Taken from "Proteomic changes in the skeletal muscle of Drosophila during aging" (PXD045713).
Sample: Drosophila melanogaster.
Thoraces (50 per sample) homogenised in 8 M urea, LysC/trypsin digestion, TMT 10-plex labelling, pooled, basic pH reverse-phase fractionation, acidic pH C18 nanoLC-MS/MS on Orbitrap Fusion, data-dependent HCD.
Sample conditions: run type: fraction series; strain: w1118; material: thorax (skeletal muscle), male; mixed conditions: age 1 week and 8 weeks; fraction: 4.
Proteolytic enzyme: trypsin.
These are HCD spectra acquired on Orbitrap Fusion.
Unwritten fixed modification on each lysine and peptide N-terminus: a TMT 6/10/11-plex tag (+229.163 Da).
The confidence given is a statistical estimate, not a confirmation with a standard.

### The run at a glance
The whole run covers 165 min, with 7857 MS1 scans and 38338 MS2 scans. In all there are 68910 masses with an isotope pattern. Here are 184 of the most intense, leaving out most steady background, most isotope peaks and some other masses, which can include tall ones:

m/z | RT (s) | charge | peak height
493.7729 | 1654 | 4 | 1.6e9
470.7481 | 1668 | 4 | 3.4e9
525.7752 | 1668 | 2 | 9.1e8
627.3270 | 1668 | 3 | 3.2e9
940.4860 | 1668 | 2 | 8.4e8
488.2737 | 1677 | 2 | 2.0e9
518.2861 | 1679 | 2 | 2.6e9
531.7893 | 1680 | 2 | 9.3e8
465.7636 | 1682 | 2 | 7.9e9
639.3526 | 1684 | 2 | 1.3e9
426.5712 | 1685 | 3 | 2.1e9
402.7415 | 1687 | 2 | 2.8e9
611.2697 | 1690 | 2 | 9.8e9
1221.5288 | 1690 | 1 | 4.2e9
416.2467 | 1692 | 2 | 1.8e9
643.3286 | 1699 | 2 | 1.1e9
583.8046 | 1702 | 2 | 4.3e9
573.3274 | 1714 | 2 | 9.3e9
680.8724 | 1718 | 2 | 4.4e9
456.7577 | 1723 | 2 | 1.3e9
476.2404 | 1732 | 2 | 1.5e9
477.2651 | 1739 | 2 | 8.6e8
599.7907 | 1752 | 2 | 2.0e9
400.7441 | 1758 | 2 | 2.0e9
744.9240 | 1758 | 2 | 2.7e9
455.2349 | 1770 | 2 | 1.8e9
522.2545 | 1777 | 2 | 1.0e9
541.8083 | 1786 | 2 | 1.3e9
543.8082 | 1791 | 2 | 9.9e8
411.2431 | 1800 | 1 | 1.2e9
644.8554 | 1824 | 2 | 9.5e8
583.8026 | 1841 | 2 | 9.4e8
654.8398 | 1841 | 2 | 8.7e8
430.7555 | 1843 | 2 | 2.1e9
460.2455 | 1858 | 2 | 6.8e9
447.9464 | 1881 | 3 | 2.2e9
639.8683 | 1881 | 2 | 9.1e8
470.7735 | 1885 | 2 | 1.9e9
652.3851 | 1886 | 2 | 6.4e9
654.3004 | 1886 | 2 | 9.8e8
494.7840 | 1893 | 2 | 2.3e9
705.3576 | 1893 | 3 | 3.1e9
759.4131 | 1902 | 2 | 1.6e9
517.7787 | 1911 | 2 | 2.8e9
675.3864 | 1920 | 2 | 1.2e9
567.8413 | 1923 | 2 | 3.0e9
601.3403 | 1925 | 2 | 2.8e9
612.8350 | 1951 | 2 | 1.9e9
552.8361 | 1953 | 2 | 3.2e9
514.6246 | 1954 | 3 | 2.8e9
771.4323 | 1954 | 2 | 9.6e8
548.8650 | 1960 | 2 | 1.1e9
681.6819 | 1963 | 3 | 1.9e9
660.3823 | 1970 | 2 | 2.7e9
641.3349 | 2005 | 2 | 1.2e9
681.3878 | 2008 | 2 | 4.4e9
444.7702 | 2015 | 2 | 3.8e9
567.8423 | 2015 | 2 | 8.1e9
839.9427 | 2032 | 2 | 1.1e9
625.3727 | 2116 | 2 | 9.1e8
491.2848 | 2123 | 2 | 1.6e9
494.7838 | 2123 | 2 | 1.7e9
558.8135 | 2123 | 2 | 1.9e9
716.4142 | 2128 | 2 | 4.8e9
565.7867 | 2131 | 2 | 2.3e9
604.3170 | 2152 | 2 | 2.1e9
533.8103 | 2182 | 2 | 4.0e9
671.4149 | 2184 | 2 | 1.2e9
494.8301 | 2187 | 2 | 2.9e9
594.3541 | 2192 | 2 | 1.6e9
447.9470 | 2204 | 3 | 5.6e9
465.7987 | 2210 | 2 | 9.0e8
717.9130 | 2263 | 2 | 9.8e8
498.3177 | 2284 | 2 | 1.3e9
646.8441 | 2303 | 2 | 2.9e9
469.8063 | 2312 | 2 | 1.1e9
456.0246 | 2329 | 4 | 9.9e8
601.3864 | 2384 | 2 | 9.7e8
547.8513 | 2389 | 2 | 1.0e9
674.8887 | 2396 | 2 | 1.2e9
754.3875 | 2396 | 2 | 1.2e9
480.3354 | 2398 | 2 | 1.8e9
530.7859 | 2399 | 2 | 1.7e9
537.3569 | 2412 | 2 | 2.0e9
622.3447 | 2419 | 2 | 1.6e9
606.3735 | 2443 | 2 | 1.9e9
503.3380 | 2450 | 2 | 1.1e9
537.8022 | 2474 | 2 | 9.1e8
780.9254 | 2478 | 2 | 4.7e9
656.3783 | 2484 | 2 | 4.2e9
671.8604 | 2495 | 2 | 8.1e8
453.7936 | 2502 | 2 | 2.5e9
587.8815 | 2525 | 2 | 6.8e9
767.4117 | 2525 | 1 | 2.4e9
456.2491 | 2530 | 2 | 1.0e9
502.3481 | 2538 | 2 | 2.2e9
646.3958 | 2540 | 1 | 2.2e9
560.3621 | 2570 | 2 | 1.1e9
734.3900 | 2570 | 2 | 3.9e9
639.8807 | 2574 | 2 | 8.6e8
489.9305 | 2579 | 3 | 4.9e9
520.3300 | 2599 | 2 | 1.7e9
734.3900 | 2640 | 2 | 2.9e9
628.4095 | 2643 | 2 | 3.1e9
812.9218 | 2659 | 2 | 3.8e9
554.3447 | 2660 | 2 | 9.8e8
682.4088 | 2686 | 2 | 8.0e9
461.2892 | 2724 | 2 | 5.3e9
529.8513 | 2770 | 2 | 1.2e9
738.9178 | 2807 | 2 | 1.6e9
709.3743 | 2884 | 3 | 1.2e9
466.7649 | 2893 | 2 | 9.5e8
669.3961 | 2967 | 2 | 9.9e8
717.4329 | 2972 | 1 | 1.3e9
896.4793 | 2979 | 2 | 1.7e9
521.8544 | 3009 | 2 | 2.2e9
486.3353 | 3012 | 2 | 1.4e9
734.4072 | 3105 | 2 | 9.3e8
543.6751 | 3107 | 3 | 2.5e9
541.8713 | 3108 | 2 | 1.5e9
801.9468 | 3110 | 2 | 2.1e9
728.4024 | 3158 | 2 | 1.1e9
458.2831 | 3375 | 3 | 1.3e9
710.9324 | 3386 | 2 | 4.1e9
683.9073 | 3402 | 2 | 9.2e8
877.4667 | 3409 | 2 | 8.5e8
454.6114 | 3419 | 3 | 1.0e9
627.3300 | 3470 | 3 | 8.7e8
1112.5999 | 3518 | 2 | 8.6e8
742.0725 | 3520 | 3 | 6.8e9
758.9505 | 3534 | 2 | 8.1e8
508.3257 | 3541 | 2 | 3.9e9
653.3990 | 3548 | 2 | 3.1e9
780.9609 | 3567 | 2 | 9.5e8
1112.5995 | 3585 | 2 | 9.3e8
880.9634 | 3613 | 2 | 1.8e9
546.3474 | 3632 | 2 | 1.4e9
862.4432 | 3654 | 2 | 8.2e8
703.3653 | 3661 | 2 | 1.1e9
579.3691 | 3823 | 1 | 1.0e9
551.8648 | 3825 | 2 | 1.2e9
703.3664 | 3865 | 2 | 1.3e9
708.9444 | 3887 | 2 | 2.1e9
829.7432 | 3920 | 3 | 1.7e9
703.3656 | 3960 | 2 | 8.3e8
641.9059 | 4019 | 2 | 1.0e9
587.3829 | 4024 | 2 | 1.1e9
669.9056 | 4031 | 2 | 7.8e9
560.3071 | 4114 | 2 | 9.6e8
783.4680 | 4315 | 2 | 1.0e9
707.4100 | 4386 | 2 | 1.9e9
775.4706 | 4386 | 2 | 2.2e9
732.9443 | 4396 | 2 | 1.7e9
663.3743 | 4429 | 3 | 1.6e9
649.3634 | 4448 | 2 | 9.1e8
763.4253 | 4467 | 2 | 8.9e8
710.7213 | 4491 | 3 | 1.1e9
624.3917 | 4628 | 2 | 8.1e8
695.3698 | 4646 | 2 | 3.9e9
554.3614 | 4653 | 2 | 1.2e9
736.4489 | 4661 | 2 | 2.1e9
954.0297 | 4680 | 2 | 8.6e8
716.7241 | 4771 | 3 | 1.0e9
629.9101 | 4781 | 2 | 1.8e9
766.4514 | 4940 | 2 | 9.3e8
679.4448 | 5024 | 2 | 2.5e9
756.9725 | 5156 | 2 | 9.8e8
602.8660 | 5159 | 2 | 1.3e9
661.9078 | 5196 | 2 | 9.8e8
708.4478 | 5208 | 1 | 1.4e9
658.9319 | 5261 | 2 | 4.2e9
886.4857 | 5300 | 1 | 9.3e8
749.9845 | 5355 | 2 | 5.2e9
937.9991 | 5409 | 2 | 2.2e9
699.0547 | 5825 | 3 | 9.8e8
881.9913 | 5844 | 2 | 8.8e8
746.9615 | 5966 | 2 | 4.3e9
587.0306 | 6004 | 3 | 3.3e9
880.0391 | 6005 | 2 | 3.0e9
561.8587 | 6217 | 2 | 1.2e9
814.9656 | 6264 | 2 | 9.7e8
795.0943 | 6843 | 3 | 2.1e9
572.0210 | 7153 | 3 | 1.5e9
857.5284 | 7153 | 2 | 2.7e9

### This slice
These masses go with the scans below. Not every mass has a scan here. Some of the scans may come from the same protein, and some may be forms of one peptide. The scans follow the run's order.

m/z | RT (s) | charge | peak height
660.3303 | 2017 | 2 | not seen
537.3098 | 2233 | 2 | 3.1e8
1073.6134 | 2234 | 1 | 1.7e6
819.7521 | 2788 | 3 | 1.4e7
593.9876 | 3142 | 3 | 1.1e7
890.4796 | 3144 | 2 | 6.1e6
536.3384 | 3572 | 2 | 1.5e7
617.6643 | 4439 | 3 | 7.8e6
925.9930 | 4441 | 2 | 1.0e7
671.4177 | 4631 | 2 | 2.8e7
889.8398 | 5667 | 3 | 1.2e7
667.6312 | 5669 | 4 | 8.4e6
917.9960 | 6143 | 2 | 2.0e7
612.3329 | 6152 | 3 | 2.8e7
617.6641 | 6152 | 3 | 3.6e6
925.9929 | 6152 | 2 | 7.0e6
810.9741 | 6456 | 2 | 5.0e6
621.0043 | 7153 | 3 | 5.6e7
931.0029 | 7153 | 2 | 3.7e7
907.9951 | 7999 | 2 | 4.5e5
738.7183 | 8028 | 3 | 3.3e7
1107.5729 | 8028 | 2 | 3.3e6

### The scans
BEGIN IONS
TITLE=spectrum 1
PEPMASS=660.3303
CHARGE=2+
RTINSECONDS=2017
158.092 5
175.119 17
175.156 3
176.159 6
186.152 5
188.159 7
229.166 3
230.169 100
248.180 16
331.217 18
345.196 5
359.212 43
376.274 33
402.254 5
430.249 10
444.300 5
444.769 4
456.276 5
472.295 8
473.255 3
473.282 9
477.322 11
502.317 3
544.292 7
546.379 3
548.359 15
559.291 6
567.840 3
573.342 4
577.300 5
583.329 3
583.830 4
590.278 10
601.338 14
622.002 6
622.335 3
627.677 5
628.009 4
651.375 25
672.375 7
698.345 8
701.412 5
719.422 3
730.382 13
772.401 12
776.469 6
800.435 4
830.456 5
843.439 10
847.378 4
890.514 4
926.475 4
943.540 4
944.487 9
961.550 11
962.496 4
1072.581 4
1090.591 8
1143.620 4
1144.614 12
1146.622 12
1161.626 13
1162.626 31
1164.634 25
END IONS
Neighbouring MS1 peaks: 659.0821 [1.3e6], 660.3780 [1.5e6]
Peak annotations: {"y1 +R": 175.119, "y4 +QLG": 473.282, "y7 +AAD": 730.382, "b3 +MND": 590.278, "b6 +AAD": 847.378, "y1-NH3": 158.092, "tag ion": 230.169}
Possible identities:
1. MNDAADQLGR (prob. 90%)
Source protein: Short stop, isoform H (shot, A1Z9J3)
Probably co-isolated: EANDIATK (2+, m/z 660.38): y1 376.274, b2 430.249, y2 477.322, b3 544.292, y3 548.359, b5 772.401, y5 776.469, b6 843.439, y6 890.514, b7 944.487, y7 961.550

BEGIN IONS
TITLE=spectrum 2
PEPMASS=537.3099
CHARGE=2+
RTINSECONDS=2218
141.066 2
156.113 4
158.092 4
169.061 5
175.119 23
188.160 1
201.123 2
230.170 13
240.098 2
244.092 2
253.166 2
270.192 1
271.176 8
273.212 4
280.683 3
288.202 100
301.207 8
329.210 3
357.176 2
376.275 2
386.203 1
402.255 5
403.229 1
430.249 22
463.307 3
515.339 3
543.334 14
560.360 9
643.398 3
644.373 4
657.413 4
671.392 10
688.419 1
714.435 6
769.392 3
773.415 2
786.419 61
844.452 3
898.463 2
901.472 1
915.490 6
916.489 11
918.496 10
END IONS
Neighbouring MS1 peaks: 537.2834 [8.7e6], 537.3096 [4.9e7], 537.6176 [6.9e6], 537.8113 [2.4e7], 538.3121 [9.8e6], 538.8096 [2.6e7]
Peak annotations: {"y1 +R": 175.119, "y2 +I": 288.202, "y3 +D": 403.229, "y5 +LQ": 644.373, "y6 +E": 773.415, "b1 +A": 301.207, "b2 +E": 430.249, "b3 +L": 543.334, "b4 +Q": 671.392, "b5 +D": 786.419, "y1-NH3": 158.092, "y2-H2O": 270.192, "y2-NH3": 271.176, "y3-NH3": 386.203, "b5-NH3": 769.392, "a1": 273.212, "a2": 402.255, "a3": 515.339, "a4": 643.398, "int. QD": 244.092, "int. LQD": 357.176, "tag ion": 230.170}
Possible identities:
1. AELQDIR (prob. 99%)
Source protein: Short stop, isoform H (shot, A1Z9J3)

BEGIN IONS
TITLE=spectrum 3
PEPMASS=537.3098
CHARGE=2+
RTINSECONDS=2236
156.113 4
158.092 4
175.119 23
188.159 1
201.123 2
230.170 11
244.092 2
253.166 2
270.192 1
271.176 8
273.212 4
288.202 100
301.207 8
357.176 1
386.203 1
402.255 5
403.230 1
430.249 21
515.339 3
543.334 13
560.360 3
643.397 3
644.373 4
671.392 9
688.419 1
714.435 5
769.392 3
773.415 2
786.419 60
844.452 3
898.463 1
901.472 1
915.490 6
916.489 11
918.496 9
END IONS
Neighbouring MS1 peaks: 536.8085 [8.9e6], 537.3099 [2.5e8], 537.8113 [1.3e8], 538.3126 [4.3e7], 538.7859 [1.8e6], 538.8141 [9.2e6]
Same precursor as scan 2 and at about the same time. Recurring here: scan 2's b3, b4, b5, y1, y2, y3, y5 and y6.
Peak annotations: {"y1 +R": 175.119, "y2 +I": 288.202, "y3 +D": 403.230, "y5 +LQ": 644.373, "y6 +E": 773.415, "b1 +A": 301.207, "b2 +E": 430.249, "b3 +L": 543.334, "b4 +Q": 671.392, "b5 +D": 786.419, "y1-NH3": 158.092, "y2-H2O": 270.192, "y2-NH3": 271.176, "y3-NH3": 386.203, "b5-NH3": 769.392, "a1": 273.212, "a2": 402.255, "a3": 515.339, "a4": 643.397, "int. QD": 244.092, "int. LQD": 357.176, "tag ion": 230.170}
Possible identities:
1. AELQDIR (prob. 99%)
Source protein: Short stop, isoform H (shot, A1Z9J3)

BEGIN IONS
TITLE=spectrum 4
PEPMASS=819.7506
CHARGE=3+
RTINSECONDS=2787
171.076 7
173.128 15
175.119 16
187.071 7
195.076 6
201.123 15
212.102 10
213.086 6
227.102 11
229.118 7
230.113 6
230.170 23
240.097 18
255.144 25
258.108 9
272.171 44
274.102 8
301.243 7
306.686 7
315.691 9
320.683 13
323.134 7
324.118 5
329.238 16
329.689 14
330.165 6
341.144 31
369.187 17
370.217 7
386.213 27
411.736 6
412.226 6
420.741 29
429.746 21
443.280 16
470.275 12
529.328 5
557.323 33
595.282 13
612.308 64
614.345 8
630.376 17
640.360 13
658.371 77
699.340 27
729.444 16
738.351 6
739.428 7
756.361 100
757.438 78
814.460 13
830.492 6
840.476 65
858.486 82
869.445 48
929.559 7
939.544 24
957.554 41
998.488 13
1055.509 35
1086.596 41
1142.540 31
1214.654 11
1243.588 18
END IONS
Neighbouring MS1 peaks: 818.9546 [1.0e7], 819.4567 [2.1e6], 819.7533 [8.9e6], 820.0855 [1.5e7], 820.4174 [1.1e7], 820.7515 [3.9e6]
Peak annotations: {"y1 +R": 175.119, "y2 +P": 272.171, "y3 +N": 386.213, "y5 +PE": 612.308, "y6 +S": 699.340, "y7 +G": 756.361, "y8 +L": 869.445, "y9 +E": 998.488, "y10 +G": 1055.509, "y11 +S": 1142.540, "y12 +T": 1243.588, "b1 +V": 329.238, "b2 +N": 443.280, "b3 +N": 557.323, "b4 +T": 658.371, "b5 +V": 757.438, "b6 +T": 858.486, "b7 +V": 957.554, "b8 +E": 1086.596, "b9 +Q": 1214.654, "y2-NH3": 255.144, "y3-NH3": 369.187, "y5-NH3": 595.282, "y7-H2O": 738.351, "b4-H2O": 640.360, "b5-H2O": 739.428, "b6-H2O": 840.476, "b7-H2O": 939.544, "a1": 301.243, "a3": 529.328, "a4": 630.376, "a5": 729.444, "a6": 830.492, "a7": 929.559, "int. TV-CO": 173.128, "int. GE": 187.071, "int. TV": 201.123, "int. NP": 212.102, "int. PE": 227.102, "int. VE": 229.118, "int. QT": 230.113, "int. EQ-H2O": 240.097, "int. EQ": 258.108, "int. SGE": 274.102, "int. PEN-H2O": 323.134, "int. TVE": 330.165, "int. PEN": 341.144, "tag ion": 230.170}
Possible identities:
1. VNNTVTVEQTSGELGSPENPR (prob. 99%)
Source protein: Short stop, isoform H (shot, A1Z9J3)

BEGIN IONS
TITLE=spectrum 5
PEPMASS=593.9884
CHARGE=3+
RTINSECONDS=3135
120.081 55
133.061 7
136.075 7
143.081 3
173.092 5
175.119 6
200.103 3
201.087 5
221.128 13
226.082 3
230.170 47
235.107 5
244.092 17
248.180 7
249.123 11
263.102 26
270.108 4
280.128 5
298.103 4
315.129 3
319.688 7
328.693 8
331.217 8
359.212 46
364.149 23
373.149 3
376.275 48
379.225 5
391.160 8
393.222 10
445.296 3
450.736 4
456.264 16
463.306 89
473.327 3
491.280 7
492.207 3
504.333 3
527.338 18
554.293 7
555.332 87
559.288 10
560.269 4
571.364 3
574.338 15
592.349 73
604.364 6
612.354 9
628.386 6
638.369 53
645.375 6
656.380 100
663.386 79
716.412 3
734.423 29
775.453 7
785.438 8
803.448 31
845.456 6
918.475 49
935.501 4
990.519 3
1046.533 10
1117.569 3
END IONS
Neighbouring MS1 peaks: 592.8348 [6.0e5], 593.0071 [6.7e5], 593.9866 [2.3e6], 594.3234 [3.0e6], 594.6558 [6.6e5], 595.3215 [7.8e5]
Peak annotations: {"y1 +K": 376.275, "y2 +S": 463.306, "y3 +E": 592.349, "y4 +A": 663.386, "y5 +A": 734.423, "b1 +E": 359.212, "b2 +P": 456.264, "b3 +V": 555.332, "b4 +T": 656.380, "b5 +F": 803.448, "b6 +D": 918.475, "b7 +Q": 1046.533, "b8 +A": 1117.569, "y2-H2O": 445.296, "y3-H2O": 574.338, "y4-H2O": 645.375, "y5-H2O": 716.412, "y6-NH3": 845.456, "b4-H2O": 638.369, "b5-H2O": 785.438, "a1": 331.217, "a3": 527.338, "a4": 628.386, "a5": 775.453, "int. AA": 143.081, "int. AE-CO": 173.092, "int. QA": 200.103, "int. AE": 201.087, "int. TF-CO": 221.128, "int. FD-CO": 235.107, "int. DQ": 244.092, "int. TF": 249.123, "int. FD": 263.102, "int. DQA": 315.129, "int. TFD": 364.149, "int. FDQ": 391.160, "int. TFDQ": 492.207, "int. PVTFD": 560.269, "immonium F": 120.081, "tag ion": 230.170}
Possible identities:
1. EPVTFDQAAESK (prob. 99%)
Source protein: Short stop, isoform H (shot, A1Z9J3)

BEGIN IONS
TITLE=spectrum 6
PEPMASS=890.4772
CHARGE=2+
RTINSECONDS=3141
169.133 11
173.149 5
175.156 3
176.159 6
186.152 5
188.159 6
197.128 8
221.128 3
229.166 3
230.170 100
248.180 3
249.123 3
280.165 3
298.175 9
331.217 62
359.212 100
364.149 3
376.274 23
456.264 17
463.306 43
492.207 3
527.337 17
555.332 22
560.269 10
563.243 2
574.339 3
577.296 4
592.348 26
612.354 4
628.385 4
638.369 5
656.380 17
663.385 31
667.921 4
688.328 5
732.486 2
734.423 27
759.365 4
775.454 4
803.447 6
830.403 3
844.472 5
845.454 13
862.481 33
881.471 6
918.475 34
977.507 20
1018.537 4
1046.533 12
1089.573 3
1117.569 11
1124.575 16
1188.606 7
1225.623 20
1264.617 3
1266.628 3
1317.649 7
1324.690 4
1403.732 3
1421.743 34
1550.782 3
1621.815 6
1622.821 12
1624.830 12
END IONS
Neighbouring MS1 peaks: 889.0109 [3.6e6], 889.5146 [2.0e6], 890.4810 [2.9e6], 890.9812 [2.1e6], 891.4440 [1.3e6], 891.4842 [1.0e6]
The same neutral mass as scan 5, at another charge and at about the same time. Shared peaks include that scan's b6, b7, b8, y1, y2, y3, y4 and y5.
Peak annotations: {"y1 +K": 376.274, "y2 +S": 463.306, "y3 +E": 592.348, "y4 +A": 663.385, "y5 +A": 734.423, "y6 +Q": 862.481, "y7 +D": 977.507, "y8 +F": 1124.575, "y9 +T": 1225.623, "y10 +V": 1324.690, "y11 +P": 1421.743, "b1 +E": 359.212, "b2 +P": 456.264, "b3 +V": 555.332, "b4 +T": 656.380, "b5 +F": 803.447, "b6 +D": 918.475, "b7 +Q": 1046.533, "b8 +A": 1117.569, "b9 +A": 1188.606, "b10 +E": 1317.649, "y3-H2O": 574.339, "y6-H2O": 844.472, "y6-NH3": 845.454, "y11-H2O": 1403.732, "b4-H2O": 638.369, "a1": 331.217, "a3": 527.337, "a4": 628.385, "a5": 775.454, "a7": 1018.537, "a8": 1089.573, "p-H2O 2+": 881.471, "int. PV-CO": 169.133, "int. PV": 197.128, "int. TF-CO": 221.128, "int. TF": 249.123, "int. PVT-H2O": 280.165, "int. PVT": 298.175, "int. TFD": 364.149, "int. TFDQ": 492.207, "int. PVTFD": 560.269, "int. PVTFDQ": 688.328, "tag ion": 230.170}
Possible identities:
1. EPVTFDQAAESK (prob. 99%)
Source protein: Short stop, isoform H (shot, A1Z9J3)

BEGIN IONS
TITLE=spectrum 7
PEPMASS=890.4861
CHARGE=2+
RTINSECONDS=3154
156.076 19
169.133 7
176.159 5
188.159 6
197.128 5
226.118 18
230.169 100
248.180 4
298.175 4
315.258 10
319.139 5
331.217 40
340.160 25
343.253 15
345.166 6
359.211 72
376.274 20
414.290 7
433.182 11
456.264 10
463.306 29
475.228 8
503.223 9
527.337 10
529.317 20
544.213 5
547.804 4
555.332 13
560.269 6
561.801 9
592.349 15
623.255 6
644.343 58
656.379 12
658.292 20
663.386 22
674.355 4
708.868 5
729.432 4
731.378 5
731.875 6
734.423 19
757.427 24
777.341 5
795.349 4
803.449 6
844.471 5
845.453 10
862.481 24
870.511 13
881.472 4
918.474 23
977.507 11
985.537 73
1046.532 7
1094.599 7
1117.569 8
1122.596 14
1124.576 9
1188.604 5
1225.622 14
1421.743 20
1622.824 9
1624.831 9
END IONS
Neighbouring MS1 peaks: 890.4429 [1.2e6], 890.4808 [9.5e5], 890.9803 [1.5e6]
The same neutral mass as scan 5, at another charge and at about the same time. Shared peaks include scan 5's b6, b7, b8, y1, y2, y3, y4 and y5.
Peak annotations: {"y1 +K": 376.274, "y2 +S": 463.306, "y3 +E": 592.349, "y4 +A": 663.386, "y5 +A": 734.423, "y6 +Q": 862.481, "y7 +D": 977.507, "y8 +F": 1124.576, "y9 +T": 1225.622, "y11 +PV": 1421.743, "b1 +E": 359.211, "b2 +P": 456.264, "b3 +V": 555.332, "b4 +T": 656.379, "b5 +F": 803.449, "b6 +D": 918.474, "b7 +Q": 1046.532, "b8 +A": 1117.569, "b9 +A": 1188.604, "y6-H2O": 844.471, "y6-NH3": 845.453, "a1": 331.217, "a3": 527.337, "p-H2O 2+": 881.472, "int. PV-CO": 169.133, "int. PV": 197.128, "int. PVT": 298.175, "int. PVTFD": 560.269, "tag ion": 230.169}
Possible identities:
1. EPVTFDQAAESK (prob. 90%)
Source protein: Short stop, isoform H (shot, A1Z9J3)

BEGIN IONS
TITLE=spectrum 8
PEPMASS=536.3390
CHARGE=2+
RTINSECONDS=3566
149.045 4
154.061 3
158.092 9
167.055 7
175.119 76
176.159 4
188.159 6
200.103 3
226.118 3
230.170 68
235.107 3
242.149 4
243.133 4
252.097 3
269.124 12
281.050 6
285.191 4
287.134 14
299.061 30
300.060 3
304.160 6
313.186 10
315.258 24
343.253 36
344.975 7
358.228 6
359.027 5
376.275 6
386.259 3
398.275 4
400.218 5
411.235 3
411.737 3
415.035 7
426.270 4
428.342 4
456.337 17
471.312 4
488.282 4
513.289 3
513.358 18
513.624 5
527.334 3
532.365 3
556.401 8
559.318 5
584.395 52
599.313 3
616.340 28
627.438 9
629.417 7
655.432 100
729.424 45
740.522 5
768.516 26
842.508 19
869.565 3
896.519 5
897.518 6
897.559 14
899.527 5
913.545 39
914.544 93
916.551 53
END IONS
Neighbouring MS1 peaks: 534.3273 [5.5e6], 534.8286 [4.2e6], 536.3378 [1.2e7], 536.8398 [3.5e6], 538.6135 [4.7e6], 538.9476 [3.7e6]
Peak annotations: {"y1 +R": 175.119, "y2 +E": 304.160, "y4 +AI": 488.282, "y5 +A": 559.318, "y6 +G": 616.340, "y7 +L": 729.424, "b1 +L": 343.253, "b2 +L": 456.337, "b3 +G": 513.358, "b4 +A": 584.395, "b5 +A": 655.432, "b6 +I": 768.516, "b7 +E": 897.559, "y1-NH3": 158.092, "y2-NH3": 287.134, "y3-NH3": 400.218, "y6-NH3": 599.313, "a1": 315.258, "a2": 428.342, "a4": 556.401, "a5": 627.438, "a6": 740.522, "a7": 869.565, "p-H2O 2+": 527.334, "int. GAA": 200.103, "int. LGA": 242.149, "int. IE": 243.133, "int. LGAA": 313.186, "tag ion": 230.170}
Possible identities:
1. LLGAAIER (prob. 99%)
Source protein: Short stop, isoform H (shot, A1Z9J3)

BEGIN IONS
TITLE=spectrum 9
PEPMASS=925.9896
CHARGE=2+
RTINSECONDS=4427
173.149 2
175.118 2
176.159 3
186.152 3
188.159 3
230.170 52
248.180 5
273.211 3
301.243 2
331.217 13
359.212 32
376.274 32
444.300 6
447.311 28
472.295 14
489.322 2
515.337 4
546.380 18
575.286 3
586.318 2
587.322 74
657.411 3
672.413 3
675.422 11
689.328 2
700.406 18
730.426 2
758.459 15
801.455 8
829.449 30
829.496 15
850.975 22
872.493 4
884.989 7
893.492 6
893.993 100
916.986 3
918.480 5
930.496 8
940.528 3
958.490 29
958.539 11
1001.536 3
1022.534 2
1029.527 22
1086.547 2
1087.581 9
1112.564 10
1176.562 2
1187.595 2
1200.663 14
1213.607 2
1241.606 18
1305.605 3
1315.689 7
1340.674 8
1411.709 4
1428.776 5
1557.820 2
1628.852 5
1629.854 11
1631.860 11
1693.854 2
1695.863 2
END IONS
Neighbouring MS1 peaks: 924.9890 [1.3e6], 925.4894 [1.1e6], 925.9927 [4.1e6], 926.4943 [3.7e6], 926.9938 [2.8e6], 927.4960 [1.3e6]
Peak annotations: {"y1 +K": 376.274, "y2 +A": 447.311, "y3 +V": 546.380, "y4 +E": 675.422, "y6 +AM(+15.99)": 893.492, "y7 +E": 1022.534, "b1 +E": 359.212, "b2 +L": 472.295, "b3 +D": 587.322, "b4 +L": 700.406, "b5 +E": 829.449, "b6 +E": 958.490, "b7 +A": 1029.527, "b8 +M(+15.99)": 1176.562, "b9 +E": 1305.605, "y4-H2O": 657.411, "y5-CH4SO": 758.459, "y6-CH4SO": 829.496, "y7-CH4SO": 958.539, "y8-CH4SO": 1087.581, "y9-CH4SO": 1200.663, "y10-CH4SO": 1315.689, "y11-CH4SO": 1428.776, "b8-CH4SO": 1112.564, "b9-CH4SO": 1241.606, "b10-CH4SO": 1340.674, "b11-CH4SO": 1411.709, "a1": 331.217, "a2": 444.300, "a4": 672.413, "a5": 801.455, "a6": 930.496, "a7": 1001.536, "p-CH4SO 2+": 893.993, "p-H2O 2+": 916.986, "tag ion": 230.170}
Possible identities:
1. ELDLEEAM(+15.99)EVAK (prob. 99%)
Source protein: Short stop, isoform H (shot, A1Z9J3)

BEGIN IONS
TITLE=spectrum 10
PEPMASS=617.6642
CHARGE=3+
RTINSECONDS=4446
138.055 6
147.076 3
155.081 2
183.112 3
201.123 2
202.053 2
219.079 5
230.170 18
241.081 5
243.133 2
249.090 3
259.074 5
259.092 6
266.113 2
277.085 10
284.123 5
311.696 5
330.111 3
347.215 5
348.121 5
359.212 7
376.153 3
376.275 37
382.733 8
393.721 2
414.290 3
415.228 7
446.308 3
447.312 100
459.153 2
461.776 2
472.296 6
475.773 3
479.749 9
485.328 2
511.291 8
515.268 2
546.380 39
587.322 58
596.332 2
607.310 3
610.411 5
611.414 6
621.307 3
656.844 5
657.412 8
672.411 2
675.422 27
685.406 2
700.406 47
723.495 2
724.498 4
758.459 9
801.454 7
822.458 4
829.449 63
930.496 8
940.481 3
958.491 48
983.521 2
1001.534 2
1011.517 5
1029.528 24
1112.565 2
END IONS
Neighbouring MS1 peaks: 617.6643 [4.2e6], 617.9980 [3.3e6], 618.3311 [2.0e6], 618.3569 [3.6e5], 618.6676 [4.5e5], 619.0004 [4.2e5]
Same neutral mass as scan 9, at another charge and at about the same time. Shared peaks include scan 9's b4, b5, b6, b7, y1, y2, y3 and y4.
Peak annotations: {"y1 +K": 376.275, "y2 +A": 447.312, "y3 +V": 546.380, "y4 +E": 675.422, "y5 +M(+15.99)": 822.458, "b1 +E": 359.212, "b2 +L": 472.296, "b3 +D": 587.322, "b4 +L": 700.406, "b5 +E": 829.449, "b6 +E": 958.491, "b7 +A": 1029.528, "y4-H2O": 657.412, "y5-CH4SO": 758.459, "b6-H2O": 940.481, "b7-H2O": 1011.517, "b8-CH4SO": 1112.565, "a4": 672.411, "a5": 801.454, "a6": 930.496, "a7": 1001.534, "p-CH4SO 3+": 596.332, "int. AM(+15.99)": 219.079, "int. EE-H2O": 241.081, "int. LE": 243.133, "int. M(+15.99)E-CO": 249.090, "int. M(+15.99)E-H2O": 259.074, "int. EE": 259.092, "int. M(+15.99)E": 277.085, "int. EAM(+15.99)-H2O": 330.111, "int. EAM(+15.99)": 348.121, "int. M(+15.99)EV": 376.153, "tag ion": 230.170}
Possible identities:
1. ELDLEEAM(+15.99)EVAK (prob. 99%)
Source protein: Short stop, isoform H (shot, A1Z9J3)

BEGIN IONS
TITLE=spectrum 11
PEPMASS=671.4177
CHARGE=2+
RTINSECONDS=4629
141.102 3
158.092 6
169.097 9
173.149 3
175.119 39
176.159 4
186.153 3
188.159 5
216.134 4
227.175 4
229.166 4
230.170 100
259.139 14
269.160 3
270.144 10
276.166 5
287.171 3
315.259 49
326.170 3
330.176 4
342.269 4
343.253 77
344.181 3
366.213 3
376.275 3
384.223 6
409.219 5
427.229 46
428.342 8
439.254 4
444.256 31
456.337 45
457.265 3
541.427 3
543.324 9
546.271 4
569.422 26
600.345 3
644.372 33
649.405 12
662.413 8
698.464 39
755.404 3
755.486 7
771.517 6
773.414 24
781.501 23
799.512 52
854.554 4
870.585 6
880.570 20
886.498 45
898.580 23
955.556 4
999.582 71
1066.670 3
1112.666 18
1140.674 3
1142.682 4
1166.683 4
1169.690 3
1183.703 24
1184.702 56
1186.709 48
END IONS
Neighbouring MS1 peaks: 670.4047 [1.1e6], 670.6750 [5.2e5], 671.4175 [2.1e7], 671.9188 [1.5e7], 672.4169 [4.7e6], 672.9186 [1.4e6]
Peak annotations: {"y1 +R": 175.119, "y2 +T": 276.166, "y4 +PA": 444.256, "y5 +V": 543.324, "y6 +T": 644.372, "y7 +E": 773.414, "y8 +L": 886.498, "y9 +I": 999.582, "b1 +I": 343.253, "b2 +I": 456.337, "b3 +L": 569.422, "b4 +E": 698.464, "b5 +T": 799.512, "b6 +V": 898.580, "b8 +PA": 1066.670, "y1-NH3": 158.092, "y2-NH3": 259.139, "y3-NH3": 330.176, "y4-NH3": 427.229, "y7-H2O": 755.404, "b5-H2O": 781.501, "b6-H2O": 880.570, "a1": 315.259, "a2": 428.342, "a3": 541.427, "a5": 771.517, "a6": 870.585, "p-H2O 2+": 662.413, "int. PA-CO": 141.102, "int. PA": 169.097, "int. IL": 227.175, "int. PAT": 270.144, "int. LET-H2O": 326.170, "int. LET": 344.181, "int. ILET": 457.265, "tag ion": 230.170}
Possible identities:
1. IILETVPATR (prob. 99%)
Source protein: Short stop, isoform H (shot, A1Z9J3)

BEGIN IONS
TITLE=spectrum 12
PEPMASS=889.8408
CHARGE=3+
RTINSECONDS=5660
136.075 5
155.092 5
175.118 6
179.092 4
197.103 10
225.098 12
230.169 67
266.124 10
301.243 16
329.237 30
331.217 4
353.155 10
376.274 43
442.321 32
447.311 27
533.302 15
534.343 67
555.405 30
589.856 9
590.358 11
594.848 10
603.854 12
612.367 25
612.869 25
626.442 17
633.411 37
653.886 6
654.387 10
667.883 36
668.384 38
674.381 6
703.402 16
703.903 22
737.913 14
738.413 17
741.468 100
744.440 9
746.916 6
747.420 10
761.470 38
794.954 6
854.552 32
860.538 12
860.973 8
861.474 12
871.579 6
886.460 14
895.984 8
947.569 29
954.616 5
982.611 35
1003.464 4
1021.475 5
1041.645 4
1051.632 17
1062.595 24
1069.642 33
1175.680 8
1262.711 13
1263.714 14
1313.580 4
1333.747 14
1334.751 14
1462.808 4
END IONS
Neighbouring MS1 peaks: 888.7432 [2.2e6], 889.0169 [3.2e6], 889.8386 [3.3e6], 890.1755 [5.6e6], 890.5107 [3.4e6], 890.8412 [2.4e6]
Peak annotations: {"y1 +K": 376.274, "y2 +A": 447.311, "y3 +S": 534.343, "y4 +V": 633.411, "y5 +Q": 761.470, "y6 +V": 860.538, "y7 +S": 947.569, "y8 +D": 1062.595, "y9 +I": 1175.680, "y10 +S": 1262.711, "y11 +A": 1333.747, "b1 +V": 329.237, "b2 +L": 442.321, "b3 +L": 555.405, "b4 +A": 626.442, "b5 +D": 741.468, "b6 +L": 854.552, "b7 +Q": 982.611, "b8 +S": 1069.642, "b9 2+ +H": 603.854, "b10 +Q": 1334.751, "b10 2+": 667.883, "b11 2+ +A": 703.402, "b12 2+ +S": 746.916, "b14 2+ +ID": 860.973, "y5-NH3": 744.440, "b8-H2O": 1051.632, "b9-H2O 2+": 594.848, "b12-H2O 2+": 737.913, "a1": 301.243, "a7": 954.616, "a8": 1041.645, "int. SH-CO": 197.103, "int. SH": 225.098, "int. HQ": 266.124, "int. QSH": 353.155, "tag ion": 230.169, "b10 2+ isotope": 668.384, "b11 2+ isotope": 703.903, "b12-H2O 2+ isotope": 738.413, "b12 2+ isotope": 747.420, "b14 2+ isotope": 861.474, "y10 isotope": 1263.714}
Possible identities:
1. VLLADLQSHQASIDSVQVSAK (prob. 99%)
Source protein: Short stop, isoform H (shot, A1Z9J3)
Probably co-isolated: WSTDGSGTYEIEEVPDVELGTR (3+, m/z 890.43): y1 175.118, y6 674.381, y8 886.460, b8 1021.475, b10 1313.580

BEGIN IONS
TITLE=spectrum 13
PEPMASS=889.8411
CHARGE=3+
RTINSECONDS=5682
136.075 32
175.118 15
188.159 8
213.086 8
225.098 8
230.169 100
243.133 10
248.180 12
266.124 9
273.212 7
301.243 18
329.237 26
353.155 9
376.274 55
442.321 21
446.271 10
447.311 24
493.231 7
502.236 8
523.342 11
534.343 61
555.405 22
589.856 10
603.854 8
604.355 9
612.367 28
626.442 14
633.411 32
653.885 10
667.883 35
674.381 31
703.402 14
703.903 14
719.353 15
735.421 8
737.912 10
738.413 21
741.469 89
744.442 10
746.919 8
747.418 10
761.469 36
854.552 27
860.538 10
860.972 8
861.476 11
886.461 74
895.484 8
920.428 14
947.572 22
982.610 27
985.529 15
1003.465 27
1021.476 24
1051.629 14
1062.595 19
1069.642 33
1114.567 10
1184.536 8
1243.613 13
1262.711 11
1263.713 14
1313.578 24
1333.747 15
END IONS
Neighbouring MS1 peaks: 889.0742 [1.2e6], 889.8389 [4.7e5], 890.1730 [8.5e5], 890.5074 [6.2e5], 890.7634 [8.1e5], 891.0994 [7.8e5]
The same precursor as scan 12 and at about the same time. Recurring here: scan 12's y3, y4, y5, y6, y7, y8, y10 and y11.
Peak annotations: {"y1 +K": 376.274, "y2 +A": 447.311, "y3 +S": 534.343, "y4 +V": 633.411, "y5 +Q": 761.469, "y6 +V": 860.538, "y7 +S": 947.572, "y8 +D": 1062.595, "y10 +SI": 1262.711, "y11 +A": 1333.747, "b1 +V": 329.237, "b2 +L": 442.321, "b3 +L": 555.405, "b4 +A": 626.442, "b5 +D": 741.469, "b6 +L": 854.552, "b7 +Q": 982.610, "b8 +S": 1069.642, "b9 2+ +H": 603.854, "b10 2+ +Q": 667.883, "b11 2+ +A": 703.402, "b12 2+ +S": 746.919, "b14 2+ +ID": 860.972, "y5-NH3": 744.442, "b8-H2O": 1051.629, "b12-H2O 2+": 737.912, "b15-H2O 2+": 895.484, "a1": 301.243, "int. SH": 225.098, "int. HQ": 266.124, "int. QSH": 353.155, "tag ion": 230.169, "b9 2+ isotope": 604.355, "b11 2+ isotope": 703.903, "b12 2+ isotope": 747.418, "b14 2+ isotope": 861.476, "y10 isotope": 1263.713}
Possible identities:
1. VLLADLQSHQASIDSVQVSAK (prob. 99%)
Source protein: Short stop, isoform H (shot, A1Z9J3)
Probably co-isolated: WSTDGSGTYEIEEVPDVELGTR (3+, m/z 890.43): y1 175.118, y4 446.271, y6 674.381, b4 719.353, y8 886.461, b7 920.428, y9 985.529, b8 1021.476, y10 1114.567, b9 1184.536, y11 1243.613, b10 1313.578

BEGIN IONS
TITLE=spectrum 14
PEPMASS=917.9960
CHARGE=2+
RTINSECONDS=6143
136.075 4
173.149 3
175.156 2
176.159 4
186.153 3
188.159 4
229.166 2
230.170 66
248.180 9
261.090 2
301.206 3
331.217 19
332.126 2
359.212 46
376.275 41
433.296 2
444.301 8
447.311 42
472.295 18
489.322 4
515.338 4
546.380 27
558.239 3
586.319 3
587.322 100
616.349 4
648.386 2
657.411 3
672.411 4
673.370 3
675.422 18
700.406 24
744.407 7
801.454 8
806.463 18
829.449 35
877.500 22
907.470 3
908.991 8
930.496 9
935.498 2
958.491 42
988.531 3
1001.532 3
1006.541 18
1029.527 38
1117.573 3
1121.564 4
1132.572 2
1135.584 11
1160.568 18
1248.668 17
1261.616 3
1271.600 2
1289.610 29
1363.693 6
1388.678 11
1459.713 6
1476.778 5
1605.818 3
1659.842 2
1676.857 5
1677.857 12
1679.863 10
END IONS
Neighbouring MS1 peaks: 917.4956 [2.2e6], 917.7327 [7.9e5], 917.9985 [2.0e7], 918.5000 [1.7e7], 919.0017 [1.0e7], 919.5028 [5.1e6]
Against scan 9, the neutral mass is about 15.99 Da lighter. Recurring here: scan 9's b4, b5, b6, b7, y1, y2, y3 and y4. Moved by the same mass: that scan's b8 to 1160.568, b9 to 1289.610, y6 to 877.500, y7 to 1006.541.
Peak annotations: {"y1 +K": 376.275, "y2 +A": 447.311, "y3 +V": 546.380, "y4 +E": 675.422, "y5 +M": 806.463, "y6 +A": 877.500, "y7 +E": 1006.541, "y8 +E": 1135.584, "y9 +L": 1248.668, "y10 +D": 1363.693, "y11 +L": 1476.778, "b1 +E": 359.212, "b2 +L": 472.295, "b3 +D": 587.322, "b4 +L": 700.406, "b5 +E": 829.449, "b6 +E": 958.491, "b7 +A": 1029.527, "b8 +M": 1160.568, "b9 +E": 1289.610, "b10 +V": 1388.678, "b11 +A": 1459.713, "y4-H2O": 657.411, "y7-H2O": 988.531, "y8-H2O": 1117.573, "b9-H2O": 1271.600, "a1": 331.217, "a2": 444.301, "a4": 672.411, "a5": 801.454, "a6": 930.496, "a7": 1001.532, "a8": 1132.572, "a9": 1261.616, "p-H2O 2+": 908.991, "int. ME": 261.090, "int. EAM": 332.126, "tag ion": 230.170}
Possible identities:
1. ELDLEEAMEVAK (prob. 99%)
Source protein: Short stop, isoform H (shot, A1Z9J3)

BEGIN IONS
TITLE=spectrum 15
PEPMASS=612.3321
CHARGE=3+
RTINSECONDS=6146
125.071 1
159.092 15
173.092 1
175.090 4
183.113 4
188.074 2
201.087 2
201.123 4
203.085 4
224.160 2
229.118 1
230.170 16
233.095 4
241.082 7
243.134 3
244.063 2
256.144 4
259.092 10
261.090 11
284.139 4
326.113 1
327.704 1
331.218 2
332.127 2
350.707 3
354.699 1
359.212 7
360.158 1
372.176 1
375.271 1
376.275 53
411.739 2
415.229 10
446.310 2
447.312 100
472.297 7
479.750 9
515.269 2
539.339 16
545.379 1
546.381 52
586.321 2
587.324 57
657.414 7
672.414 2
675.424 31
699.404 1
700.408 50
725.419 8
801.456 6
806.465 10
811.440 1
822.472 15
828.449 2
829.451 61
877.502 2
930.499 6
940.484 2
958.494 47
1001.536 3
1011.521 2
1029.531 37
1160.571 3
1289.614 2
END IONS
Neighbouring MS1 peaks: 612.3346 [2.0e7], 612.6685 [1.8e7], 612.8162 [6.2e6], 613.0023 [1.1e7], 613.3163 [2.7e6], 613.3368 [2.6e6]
The same neutral mass as scan 14, in a different charge state and at about the same time. Recurring here: that scan's b8, b9, y1, y2, y3, y4, y5 and y6.
Peak annotations: {"y1 +K": 376.275, "y2 +A": 447.312, "y2 2+": 224.160, "y3 +V": 546.381, "y4 +E": 675.424, "y5 +M": 806.465, "y6 +A": 877.502, "b1 +E": 359.212, "b2 +L": 472.297, "b3 +D": 587.324, "b4 +L": 700.408, "b5 +E": 829.451, "b6 +E": 958.494, "b7 +A": 1029.531, "b8 +M": 1160.571, "b9 +E": 1289.614, "y4-H2O": 657.414, "b5-H2O": 811.440, "b6-H2O": 940.484, "b7-H2O": 1011.521, "a1": 331.218, "a4": 672.414, "a5": 801.456, "a6": 930.499, "a7": 1001.536, "int. EA-CO": 173.092, "int. AM-CO": 175.090, "int. EA": 201.087, "int. LD-CO": 201.123, "int. AM": 203.085, "int. LD": 229.118, "int. ME-CO": 233.095, "int. EE-H2O": 241.082, "int. LE": 243.134, "int. EE": 259.092, "int. ME": 261.090, "int. EAM": 332.127, "int. MEV": 360.158, "int. LEE": 372.176, "tag ion": 230.170}
Possible identities:
1. ELDLEEAMEVAK (prob. 99%)
Source protein: Short stop, isoform H (shot, A1Z9J3)

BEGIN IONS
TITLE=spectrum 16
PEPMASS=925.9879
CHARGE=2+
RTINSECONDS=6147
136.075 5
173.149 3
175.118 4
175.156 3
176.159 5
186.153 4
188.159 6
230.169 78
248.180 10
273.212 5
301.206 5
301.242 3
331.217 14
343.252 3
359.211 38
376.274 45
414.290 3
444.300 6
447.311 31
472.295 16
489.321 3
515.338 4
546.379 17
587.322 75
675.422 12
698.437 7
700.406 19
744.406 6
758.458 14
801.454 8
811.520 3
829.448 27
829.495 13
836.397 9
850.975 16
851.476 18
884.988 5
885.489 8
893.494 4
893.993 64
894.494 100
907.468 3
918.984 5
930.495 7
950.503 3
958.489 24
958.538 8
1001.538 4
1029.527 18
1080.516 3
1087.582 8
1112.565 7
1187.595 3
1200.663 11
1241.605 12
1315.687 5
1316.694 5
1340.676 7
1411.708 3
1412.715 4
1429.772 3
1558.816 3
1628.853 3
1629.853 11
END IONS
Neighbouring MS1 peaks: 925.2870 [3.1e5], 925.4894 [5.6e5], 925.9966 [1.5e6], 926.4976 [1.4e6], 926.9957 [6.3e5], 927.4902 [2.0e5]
The same precursor as scan 9, but 29 min later. Shared peaks include that scan's b5, b6, b7, y1, y2, y3, y4 and y6.
Peak annotations: {"y1 +K": 376.274, "y2 +A": 447.311, "y3 +V": 546.379, "y4 +E": 675.422, "y6 +AM(+15.99)": 893.494, "b1 +E": 359.211, "b2 +L": 472.295, "b3 +D": 587.322, "b4 +L": 700.406, "b5 +E": 829.448, "b6 +E": 958.489, "b7 +A": 1029.527, "y5-CH4SO": 758.458, "y6-CH4SO": 829.495, "y7-CH4SO": 958.538, "y8-CH4SO": 1087.582, "y9-CH4SO": 1200.663, "y10-CH4SO": 1315.687, "b8-CH4SO": 1112.565, "b9-CH4SO": 1241.605, "b10-CH4SO": 1340.676, "b11-CH4SO": 1411.708, "a1": 331.217, "a2": 444.300, "a5": 801.454, "a6": 930.495, "a7": 1001.538, "p-CH4SO 2+": 893.993, "tag ion": 230.169, "p-CH4SO 2+ isotope": 894.494, "y10-CH4SO isotope": 1316.694, "b11-CH4SO isotope": 1412.715}
Possible identities:
1. ELDLEEAM(+15.99)EVAK (prob. 90%)
Source protein: Short stop, isoform H (shot, A1Z9J3)

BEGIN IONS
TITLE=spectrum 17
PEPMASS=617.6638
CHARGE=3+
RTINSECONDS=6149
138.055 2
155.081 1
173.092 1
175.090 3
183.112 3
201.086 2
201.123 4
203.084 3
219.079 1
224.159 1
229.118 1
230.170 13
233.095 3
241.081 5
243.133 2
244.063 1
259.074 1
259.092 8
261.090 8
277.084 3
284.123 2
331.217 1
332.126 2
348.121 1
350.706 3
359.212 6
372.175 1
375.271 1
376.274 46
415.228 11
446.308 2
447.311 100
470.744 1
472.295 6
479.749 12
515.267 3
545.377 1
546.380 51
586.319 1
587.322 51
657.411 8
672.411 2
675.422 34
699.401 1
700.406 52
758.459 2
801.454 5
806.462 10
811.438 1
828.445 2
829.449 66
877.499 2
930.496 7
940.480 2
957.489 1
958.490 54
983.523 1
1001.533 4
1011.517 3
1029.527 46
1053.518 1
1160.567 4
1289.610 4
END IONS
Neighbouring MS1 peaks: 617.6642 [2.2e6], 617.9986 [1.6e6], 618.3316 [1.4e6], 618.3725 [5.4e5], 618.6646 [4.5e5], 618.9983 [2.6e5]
Same precursor as scan 10, but 28 min later. Shared peaks include scan 10's b4, b5, b6, b7, y1, y2, y3 and y4.
Peak annotations: {"y1 +K": 376.274, "y2 +A": 447.311, "y2 2+": 224.159, "y3 +V": 546.380, "y4 +E": 675.422, "b1 +E": 359.212, "b2 +L": 472.295, "b3 +D": 587.322, "b4 +L": 700.406, "b5 +E": 829.449, "b6 +E": 958.490, "b7 +A": 1029.527, "y4-H2O": 657.411, "y5-CH4SO": 758.459, "b5-H2O": 811.438, "b6-H2O": 940.480, "b7-H2O": 1011.517, "a1": 331.217, "a4": 672.411, "a5": 801.454, "a6": 930.496, "a7": 1001.533, "int. EA-CO": 173.092, "int. EA": 201.086, "int. LD-CO": 201.123, "int. AM(+15.99)": 219.079, "int. LD": 229.118, "int. EE-H2O": 241.081, "int. LE": 243.133, "int. M(+15.99)E-H2O": 259.074, "int. EE": 259.092, "int. M(+15.99)E": 277.084, "int. EAM(+15.99)": 348.121, "int. LEE": 372.175, "tag ion": 230.170}
Possible identities:
1. ELDLEEAM(+15.99)EVAK (prob. 99%)
Source protein: Short stop, isoform H (shot, A1Z9J3)

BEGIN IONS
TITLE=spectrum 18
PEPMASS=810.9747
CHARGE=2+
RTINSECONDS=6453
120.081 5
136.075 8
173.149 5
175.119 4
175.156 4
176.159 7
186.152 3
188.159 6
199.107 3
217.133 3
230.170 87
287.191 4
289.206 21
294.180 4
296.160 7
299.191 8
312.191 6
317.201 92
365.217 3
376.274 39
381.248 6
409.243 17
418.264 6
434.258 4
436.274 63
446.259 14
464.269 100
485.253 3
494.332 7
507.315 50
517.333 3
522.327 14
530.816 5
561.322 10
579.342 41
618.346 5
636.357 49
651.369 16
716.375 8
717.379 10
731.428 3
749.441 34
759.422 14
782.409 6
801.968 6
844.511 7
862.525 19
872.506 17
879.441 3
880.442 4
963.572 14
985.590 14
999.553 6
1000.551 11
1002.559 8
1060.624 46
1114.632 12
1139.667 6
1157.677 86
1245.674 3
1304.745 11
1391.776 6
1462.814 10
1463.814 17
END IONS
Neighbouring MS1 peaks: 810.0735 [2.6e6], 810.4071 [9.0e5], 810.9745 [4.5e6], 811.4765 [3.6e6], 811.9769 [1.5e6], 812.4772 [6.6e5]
Peak annotations: {"y1 +K": 376.274, "y2 +M": 507.315, "y3 +E": 636.357, "y4 +I": 749.441, "y5 +L": 862.525, "y6 +T": 963.572, "y7 +P": 1060.624, "y7 2+": 530.816, "y8 +P": 1157.677, "y8 2+": 579.342, "y9 +F": 1304.745, "b1 +S": 317.201, "b2 +F": 464.269, "b3 +P": 561.322, "b5 +PT": 759.422, "b6 +L": 872.506, "b7 +I": 985.590, "b8 +E": 1114.632, "b9 +M": 1245.674, "y3-H2O": 618.346, "y4-H2O": 731.428, "y5-H2O": 844.511, "y8-H2O": 1139.667, "b2-H2O": 446.259, "a1": 289.206, "a2": 436.274, "p-H2O 2+": 801.968, "int. PT": 199.107, "int. PTL-H2O": 294.180, "int. PPT": 296.160, "int. PTL": 312.191, "int. PPTL": 409.243, "int. PPTLI": 522.327, "int. PPTLIE": 651.369, "immonium F": 120.081, "tag ion": 230.170}
Possible identities:
1. SFPPTLIEMK (prob. 99%)
Source protein: Short stop, isoform H (shot, A1Z9J3)

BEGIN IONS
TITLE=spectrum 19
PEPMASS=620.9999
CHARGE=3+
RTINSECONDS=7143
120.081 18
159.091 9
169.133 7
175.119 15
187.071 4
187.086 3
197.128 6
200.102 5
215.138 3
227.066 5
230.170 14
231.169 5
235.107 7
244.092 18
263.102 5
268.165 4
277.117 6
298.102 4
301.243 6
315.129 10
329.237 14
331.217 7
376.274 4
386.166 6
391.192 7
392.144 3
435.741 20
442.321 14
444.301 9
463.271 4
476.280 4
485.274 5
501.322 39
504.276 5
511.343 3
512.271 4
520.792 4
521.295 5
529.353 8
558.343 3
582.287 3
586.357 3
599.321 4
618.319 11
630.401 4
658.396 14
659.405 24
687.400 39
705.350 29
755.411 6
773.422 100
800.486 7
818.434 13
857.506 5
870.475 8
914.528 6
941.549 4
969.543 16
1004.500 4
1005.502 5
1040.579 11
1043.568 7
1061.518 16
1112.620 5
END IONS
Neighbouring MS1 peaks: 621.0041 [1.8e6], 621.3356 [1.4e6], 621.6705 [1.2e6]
Peak annotations: {"y1 +R": 175.119, "y3 +TD": 391.192, "y4 +L": 504.276, "y5 +N": 618.319, "y6 +S": 705.350, "y7 +L": 818.434, "y9 +GE": 1004.500, "y10 +G": 1061.518, "b1 +T": 331.217, "b2 +L": 444.301, "b3 +G": 501.322, "b4 +W": 687.400, "b5 +L": 800.486, "b6 +G": 857.506, "b7 +G": 914.528, "b8 +E": 1043.568, "a4": 659.405, "int. GGE": 244.092, "immonium W": 159.091, "tag ion": 230.170}
Possible identities:
1. TLGWLGGELSNLTDR (prob. 90%)
Source protein: Short stop, isoform H (shot, A1Z9J3)

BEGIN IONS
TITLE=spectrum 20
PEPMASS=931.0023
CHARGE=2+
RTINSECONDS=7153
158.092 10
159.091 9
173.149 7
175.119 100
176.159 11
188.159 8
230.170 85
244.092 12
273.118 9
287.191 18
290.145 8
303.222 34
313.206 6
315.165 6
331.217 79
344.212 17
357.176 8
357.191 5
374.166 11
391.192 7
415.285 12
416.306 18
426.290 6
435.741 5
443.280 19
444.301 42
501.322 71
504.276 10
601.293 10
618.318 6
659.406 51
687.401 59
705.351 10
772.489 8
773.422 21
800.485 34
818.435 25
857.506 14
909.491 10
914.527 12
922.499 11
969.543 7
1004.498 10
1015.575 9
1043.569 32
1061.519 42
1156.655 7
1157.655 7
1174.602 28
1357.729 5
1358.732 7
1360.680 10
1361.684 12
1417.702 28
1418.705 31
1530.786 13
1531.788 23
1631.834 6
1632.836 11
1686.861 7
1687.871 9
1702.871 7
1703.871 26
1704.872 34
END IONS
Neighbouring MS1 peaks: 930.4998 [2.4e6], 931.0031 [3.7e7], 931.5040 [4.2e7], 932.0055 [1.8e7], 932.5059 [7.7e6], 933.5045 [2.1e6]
The same neutral mass as scan 19, in a different charge state and at about the same time. Shared peaks include that scan's y1, y3, y4, y5, y6, y7, y9 and y10.
Peak annotations: {"y1 +R": 175.119, "y2 +D": 290.145, "y3 +T": 391.192, "y4 +L": 504.276, "y5 +N": 618.318, "y6 +S": 705.351, "y7 +L": 818.435, "y9 +GE": 1004.498, "y10 +G": 1061.519, "y11 +L": 1174.602, "y12 +W": 1360.680, "y13 +G": 1417.702, "y14 +L": 1530.786, "b1 +T": 331.217, "b2 +L": 444.301, "b3 +G": 501.322, "b4 +W": 687.401, "b5 +L": 800.485, "b6 +G": 857.506, "b7 +G": 914.527, "b8 +E": 1043.569, "b9 +L": 1156.655, "b11 +SN": 1357.729, "y1-NH3": 158.092, "y2-NH3": 273.118, "y3-NH3": 374.166, "y5-NH3": 601.293, "b2-H2O": 426.290, "a1": 303.222, "a2": 416.306, "a4": 659.406, "a5": 772.489, "a8": 1015.575, "int. GGE": 244.092, "int. LSN": 315.165, "int. LGGE": 357.176, "int. LGW": 357.191, "immonium W": 159.091, "tag ion": 230.170, "b9 isotope": 1157.655, "b11 isotope": 1358.732, "y12 isotope": 1361.684, "y13 isotope": 1418.705, "y14 isotope": 1531.788}
Possible identities:
1. TLGWLGGELSNLTDR (prob. 99%)
Source protein: Short stop, isoform H (shot, A1Z9J3)

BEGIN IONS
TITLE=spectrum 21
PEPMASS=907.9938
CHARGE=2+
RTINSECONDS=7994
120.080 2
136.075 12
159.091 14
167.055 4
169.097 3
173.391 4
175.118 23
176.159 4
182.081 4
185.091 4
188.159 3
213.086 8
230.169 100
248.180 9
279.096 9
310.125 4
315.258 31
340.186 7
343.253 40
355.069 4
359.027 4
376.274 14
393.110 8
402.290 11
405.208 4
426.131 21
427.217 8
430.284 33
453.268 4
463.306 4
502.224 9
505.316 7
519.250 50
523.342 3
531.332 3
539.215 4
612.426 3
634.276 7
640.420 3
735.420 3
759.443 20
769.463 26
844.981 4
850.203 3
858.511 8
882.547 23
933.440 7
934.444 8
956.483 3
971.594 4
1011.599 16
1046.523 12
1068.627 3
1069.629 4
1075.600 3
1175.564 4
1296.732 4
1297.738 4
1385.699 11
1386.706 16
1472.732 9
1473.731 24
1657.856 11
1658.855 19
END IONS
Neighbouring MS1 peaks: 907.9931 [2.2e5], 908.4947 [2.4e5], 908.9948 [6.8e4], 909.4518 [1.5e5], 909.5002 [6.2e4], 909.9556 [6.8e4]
Peak annotations: {"y1 +R": 175.118, "y3 +TE": 405.208, "y4 +N": 519.250, "y5 +D": 634.276, "y7 +WL": 933.440, "y8 +L": 1046.523, "y9 +E": 1175.564, "y11 +PL": 1385.699, "y12 +S": 1472.732, "b1 +I": 343.253, "b2 +S": 430.284, "b4 +PL": 640.420, "b5 +E": 769.463, "b6 +L": 882.547, "b7 +W": 1068.627, "b9 +LD": 1296.732, "y4-NH3": 502.224, "a1": 315.258, "a2": 402.290, "a4": 612.426, "int. SP": 185.091, "int. PLE": 340.186, "int. SPLE": 427.217, "int. PLEL": 453.268, "immonium W": 159.091, "tag ion": 230.169, "b9 isotope": 1297.738, "y11 isotope": 1386.706}
Possible identities:
1. ISPLELWLDNTER (prob. 99%)
Source protein: Short stop, isoform H (shot, A1Z9J3)

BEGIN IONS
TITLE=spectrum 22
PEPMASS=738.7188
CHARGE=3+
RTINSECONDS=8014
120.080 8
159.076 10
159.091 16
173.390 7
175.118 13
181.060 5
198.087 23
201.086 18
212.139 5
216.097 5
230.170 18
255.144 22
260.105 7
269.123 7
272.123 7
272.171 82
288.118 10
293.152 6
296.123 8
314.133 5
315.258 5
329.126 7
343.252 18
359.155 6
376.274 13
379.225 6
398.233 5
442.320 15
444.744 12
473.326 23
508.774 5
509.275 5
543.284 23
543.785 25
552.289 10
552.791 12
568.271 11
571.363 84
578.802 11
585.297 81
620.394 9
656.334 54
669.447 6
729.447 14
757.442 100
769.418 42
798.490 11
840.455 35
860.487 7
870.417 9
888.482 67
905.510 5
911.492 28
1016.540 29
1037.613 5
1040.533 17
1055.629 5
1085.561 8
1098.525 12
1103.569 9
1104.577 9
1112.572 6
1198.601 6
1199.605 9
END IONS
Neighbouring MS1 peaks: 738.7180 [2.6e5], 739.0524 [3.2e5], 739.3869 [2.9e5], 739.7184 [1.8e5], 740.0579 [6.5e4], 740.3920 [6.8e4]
Peak annotations: {"y1 +R": 175.118, "y2 +P": 272.171, "y5 +PSE": 585.297, "y5 2+": 293.152, "y6 +A": 656.334, "y7 +L": 769.418, "y8 +A": 840.455, "y9 +A": 911.492, "y10 +E": 1040.533, "y12 +SA": 1198.601, "b1 +L": 343.252, "b2 +V": 442.320, "b3 +E": 571.363, "b4 +W": 757.442, "b5 +M": 888.482, "b6 +Q": 1016.540, "b7 +S": 1103.569, "y2-NH3": 255.144, "y5-NH3": 568.271, "b7-H2O": 1085.561, "a1": 315.258, "a4": 729.447, "a5": 860.487, "int. SA": 159.076, "int. QS-H2O": 198.087, "int. AE": 201.086, "int. QS": 216.097, "int. MQ": 260.105, "int. AEA": 272.123, "int. SAE": 288.118, "int. PSE-H2O": 296.123, "int. PSE": 314.133, "int. SAEA": 359.155, "immonium W": 159.091, "tag ion": 230.170, "b7 isotope": 1104.577, "y12 isotope": 1199.605}
Possible identities:
1. LVEWMQSAEAALAPSEPR (prob. 99%)
Source protein: Short stop, isoform H (shot, A1Z9J3)

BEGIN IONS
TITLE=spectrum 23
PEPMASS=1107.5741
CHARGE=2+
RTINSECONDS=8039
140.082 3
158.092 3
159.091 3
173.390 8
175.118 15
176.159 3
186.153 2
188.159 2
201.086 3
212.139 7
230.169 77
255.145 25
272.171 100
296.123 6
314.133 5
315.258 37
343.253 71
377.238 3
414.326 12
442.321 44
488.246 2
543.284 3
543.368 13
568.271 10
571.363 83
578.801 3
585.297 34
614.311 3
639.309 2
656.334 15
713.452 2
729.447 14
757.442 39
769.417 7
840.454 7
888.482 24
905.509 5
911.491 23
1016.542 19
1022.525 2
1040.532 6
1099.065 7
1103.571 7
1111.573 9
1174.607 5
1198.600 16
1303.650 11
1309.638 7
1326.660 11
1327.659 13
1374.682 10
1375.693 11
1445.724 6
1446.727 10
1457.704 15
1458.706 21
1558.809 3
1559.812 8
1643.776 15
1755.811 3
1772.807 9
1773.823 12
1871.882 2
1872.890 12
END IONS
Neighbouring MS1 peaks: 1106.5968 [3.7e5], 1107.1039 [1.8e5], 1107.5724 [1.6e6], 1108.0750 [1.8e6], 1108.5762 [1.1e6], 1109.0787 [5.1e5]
The same neutral mass as scan 22, in a different charge state and at about the same time. The peaks in common include that scan's y2, y5, y6, y7, y8, y9, y10 and y12.
Peak annotations: {"y1 +R": 175.118, "y2 +P": 272.171, "y4 +SE": 488.246, "y5 +P": 585.297, "y6 +A": 656.334, "y7 +L": 769.417, "y8 +A": 840.454, "y9 +A": 911.491, "y10 +E": 1040.532, "y11 +A": 1111.573, "y12 +S": 1198.600, "y13 +Q": 1326.660, "y14 +M": 1457.704, "y15 +W": 1643.776, "y16 +E": 1772.807, "y17 +V": 1871.882, "b1 +L": 343.253, "b2 +V": 442.321, "b3 +E": 571.363, "b4 +W": 757.442, "b5 +M": 888.482, "b6 +Q": 1016.542, "b7 +S": 1103.571, "b8 +A": 1174.607, "b9 +E": 1303.650, "b10 +A": 1374.682, "b11 +A": 1445.724, "b12 +L": 1558.809, "y1-NH3": 158.092, "y2-NH3": 255.145, "y5-NH3": 568.271, "y6-NH3": 639.309, "y10-H2O": 1022.525, "y13-NH3": 1309.638, "a1": 315.258, "a2": 414.326, "a3": 543.368, "a4": 729.447, "p-NH3 2+": 1099.065, "int. AE": 201.086, "int. PSE-H2O": 296.123, "int. PSE": 314.133, "immonium W": 159.091, "tag ion": 230.169, "y13 isotope": 1327.659, "b10 isotope": 1375.693, "y14 isotope": 1458.706, "y16 isotope": 1773.823}
Possible identities:
1. LVEWMQSAEAALAPSEPR (prob. 99%)
Source protein: Short stop, isoform H (shot, A1Z9J3)

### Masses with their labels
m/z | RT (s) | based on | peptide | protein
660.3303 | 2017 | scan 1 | MNDAADQLGR | shot
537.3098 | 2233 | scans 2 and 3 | AELQDIR | shot
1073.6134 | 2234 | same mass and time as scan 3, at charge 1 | AELQDIR | shot
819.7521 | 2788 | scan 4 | VNNTVTVEQTSGELGSPENPR | shot
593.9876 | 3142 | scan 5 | EPVTFDQAAESK | shot
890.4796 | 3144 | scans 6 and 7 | EPVTFDQAAESK | shot
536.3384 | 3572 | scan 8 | LLGAAIER | shot
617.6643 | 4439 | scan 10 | ELDLEEAM(+15.99)EVAK | shot
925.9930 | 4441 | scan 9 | ELDLEEAM(+15.99)EVAK | shot
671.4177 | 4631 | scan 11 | IILETVPATR | shot
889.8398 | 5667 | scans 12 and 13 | VLLADLQSHQASIDSVQVSAK | shot
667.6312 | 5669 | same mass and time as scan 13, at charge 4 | VLLADLQSHQASIDSVQVSAK | shot
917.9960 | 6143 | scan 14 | ELDLEEAMEVAK | shot
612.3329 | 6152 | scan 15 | ELDLEEAMEVAK | shot
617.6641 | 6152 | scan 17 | ELDLEEAM(+15.99)EVAK | shot
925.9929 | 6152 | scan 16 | ELDLEEAM(+15.99)EVAK | shot
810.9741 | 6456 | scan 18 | SFPPTLIEMK | shot
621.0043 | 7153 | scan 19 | TLGWLGGELSNLTDR | shot
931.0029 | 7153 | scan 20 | TLGWLGGELSNLTDR | shot
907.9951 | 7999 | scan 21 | ISPLELWLDNTER | shot
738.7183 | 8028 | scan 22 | LVEWMQSAEAALAPSEPR | shot
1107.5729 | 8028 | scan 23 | LVEWMQSAEAALAPSEPR | shot

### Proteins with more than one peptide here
- Scans 1, 2, 3, 4, 5, 6, 7, 8, 9, 10, 11, 12, 13, 14, 15, 16, 17, 18, 19, 20, 21, 22 and 23: 12 peptides of Short stop, isoform H (shot, A1Z9J3). These scans cover residues 369-378, 1204-1213, 1295-1302, 1594-1614, 2237-2246, 4706-4717, 5349-5369, 6020-6034, 6194-6200, 6653-6664, 6670-6682 and 6891-6908 of its 8805 residues.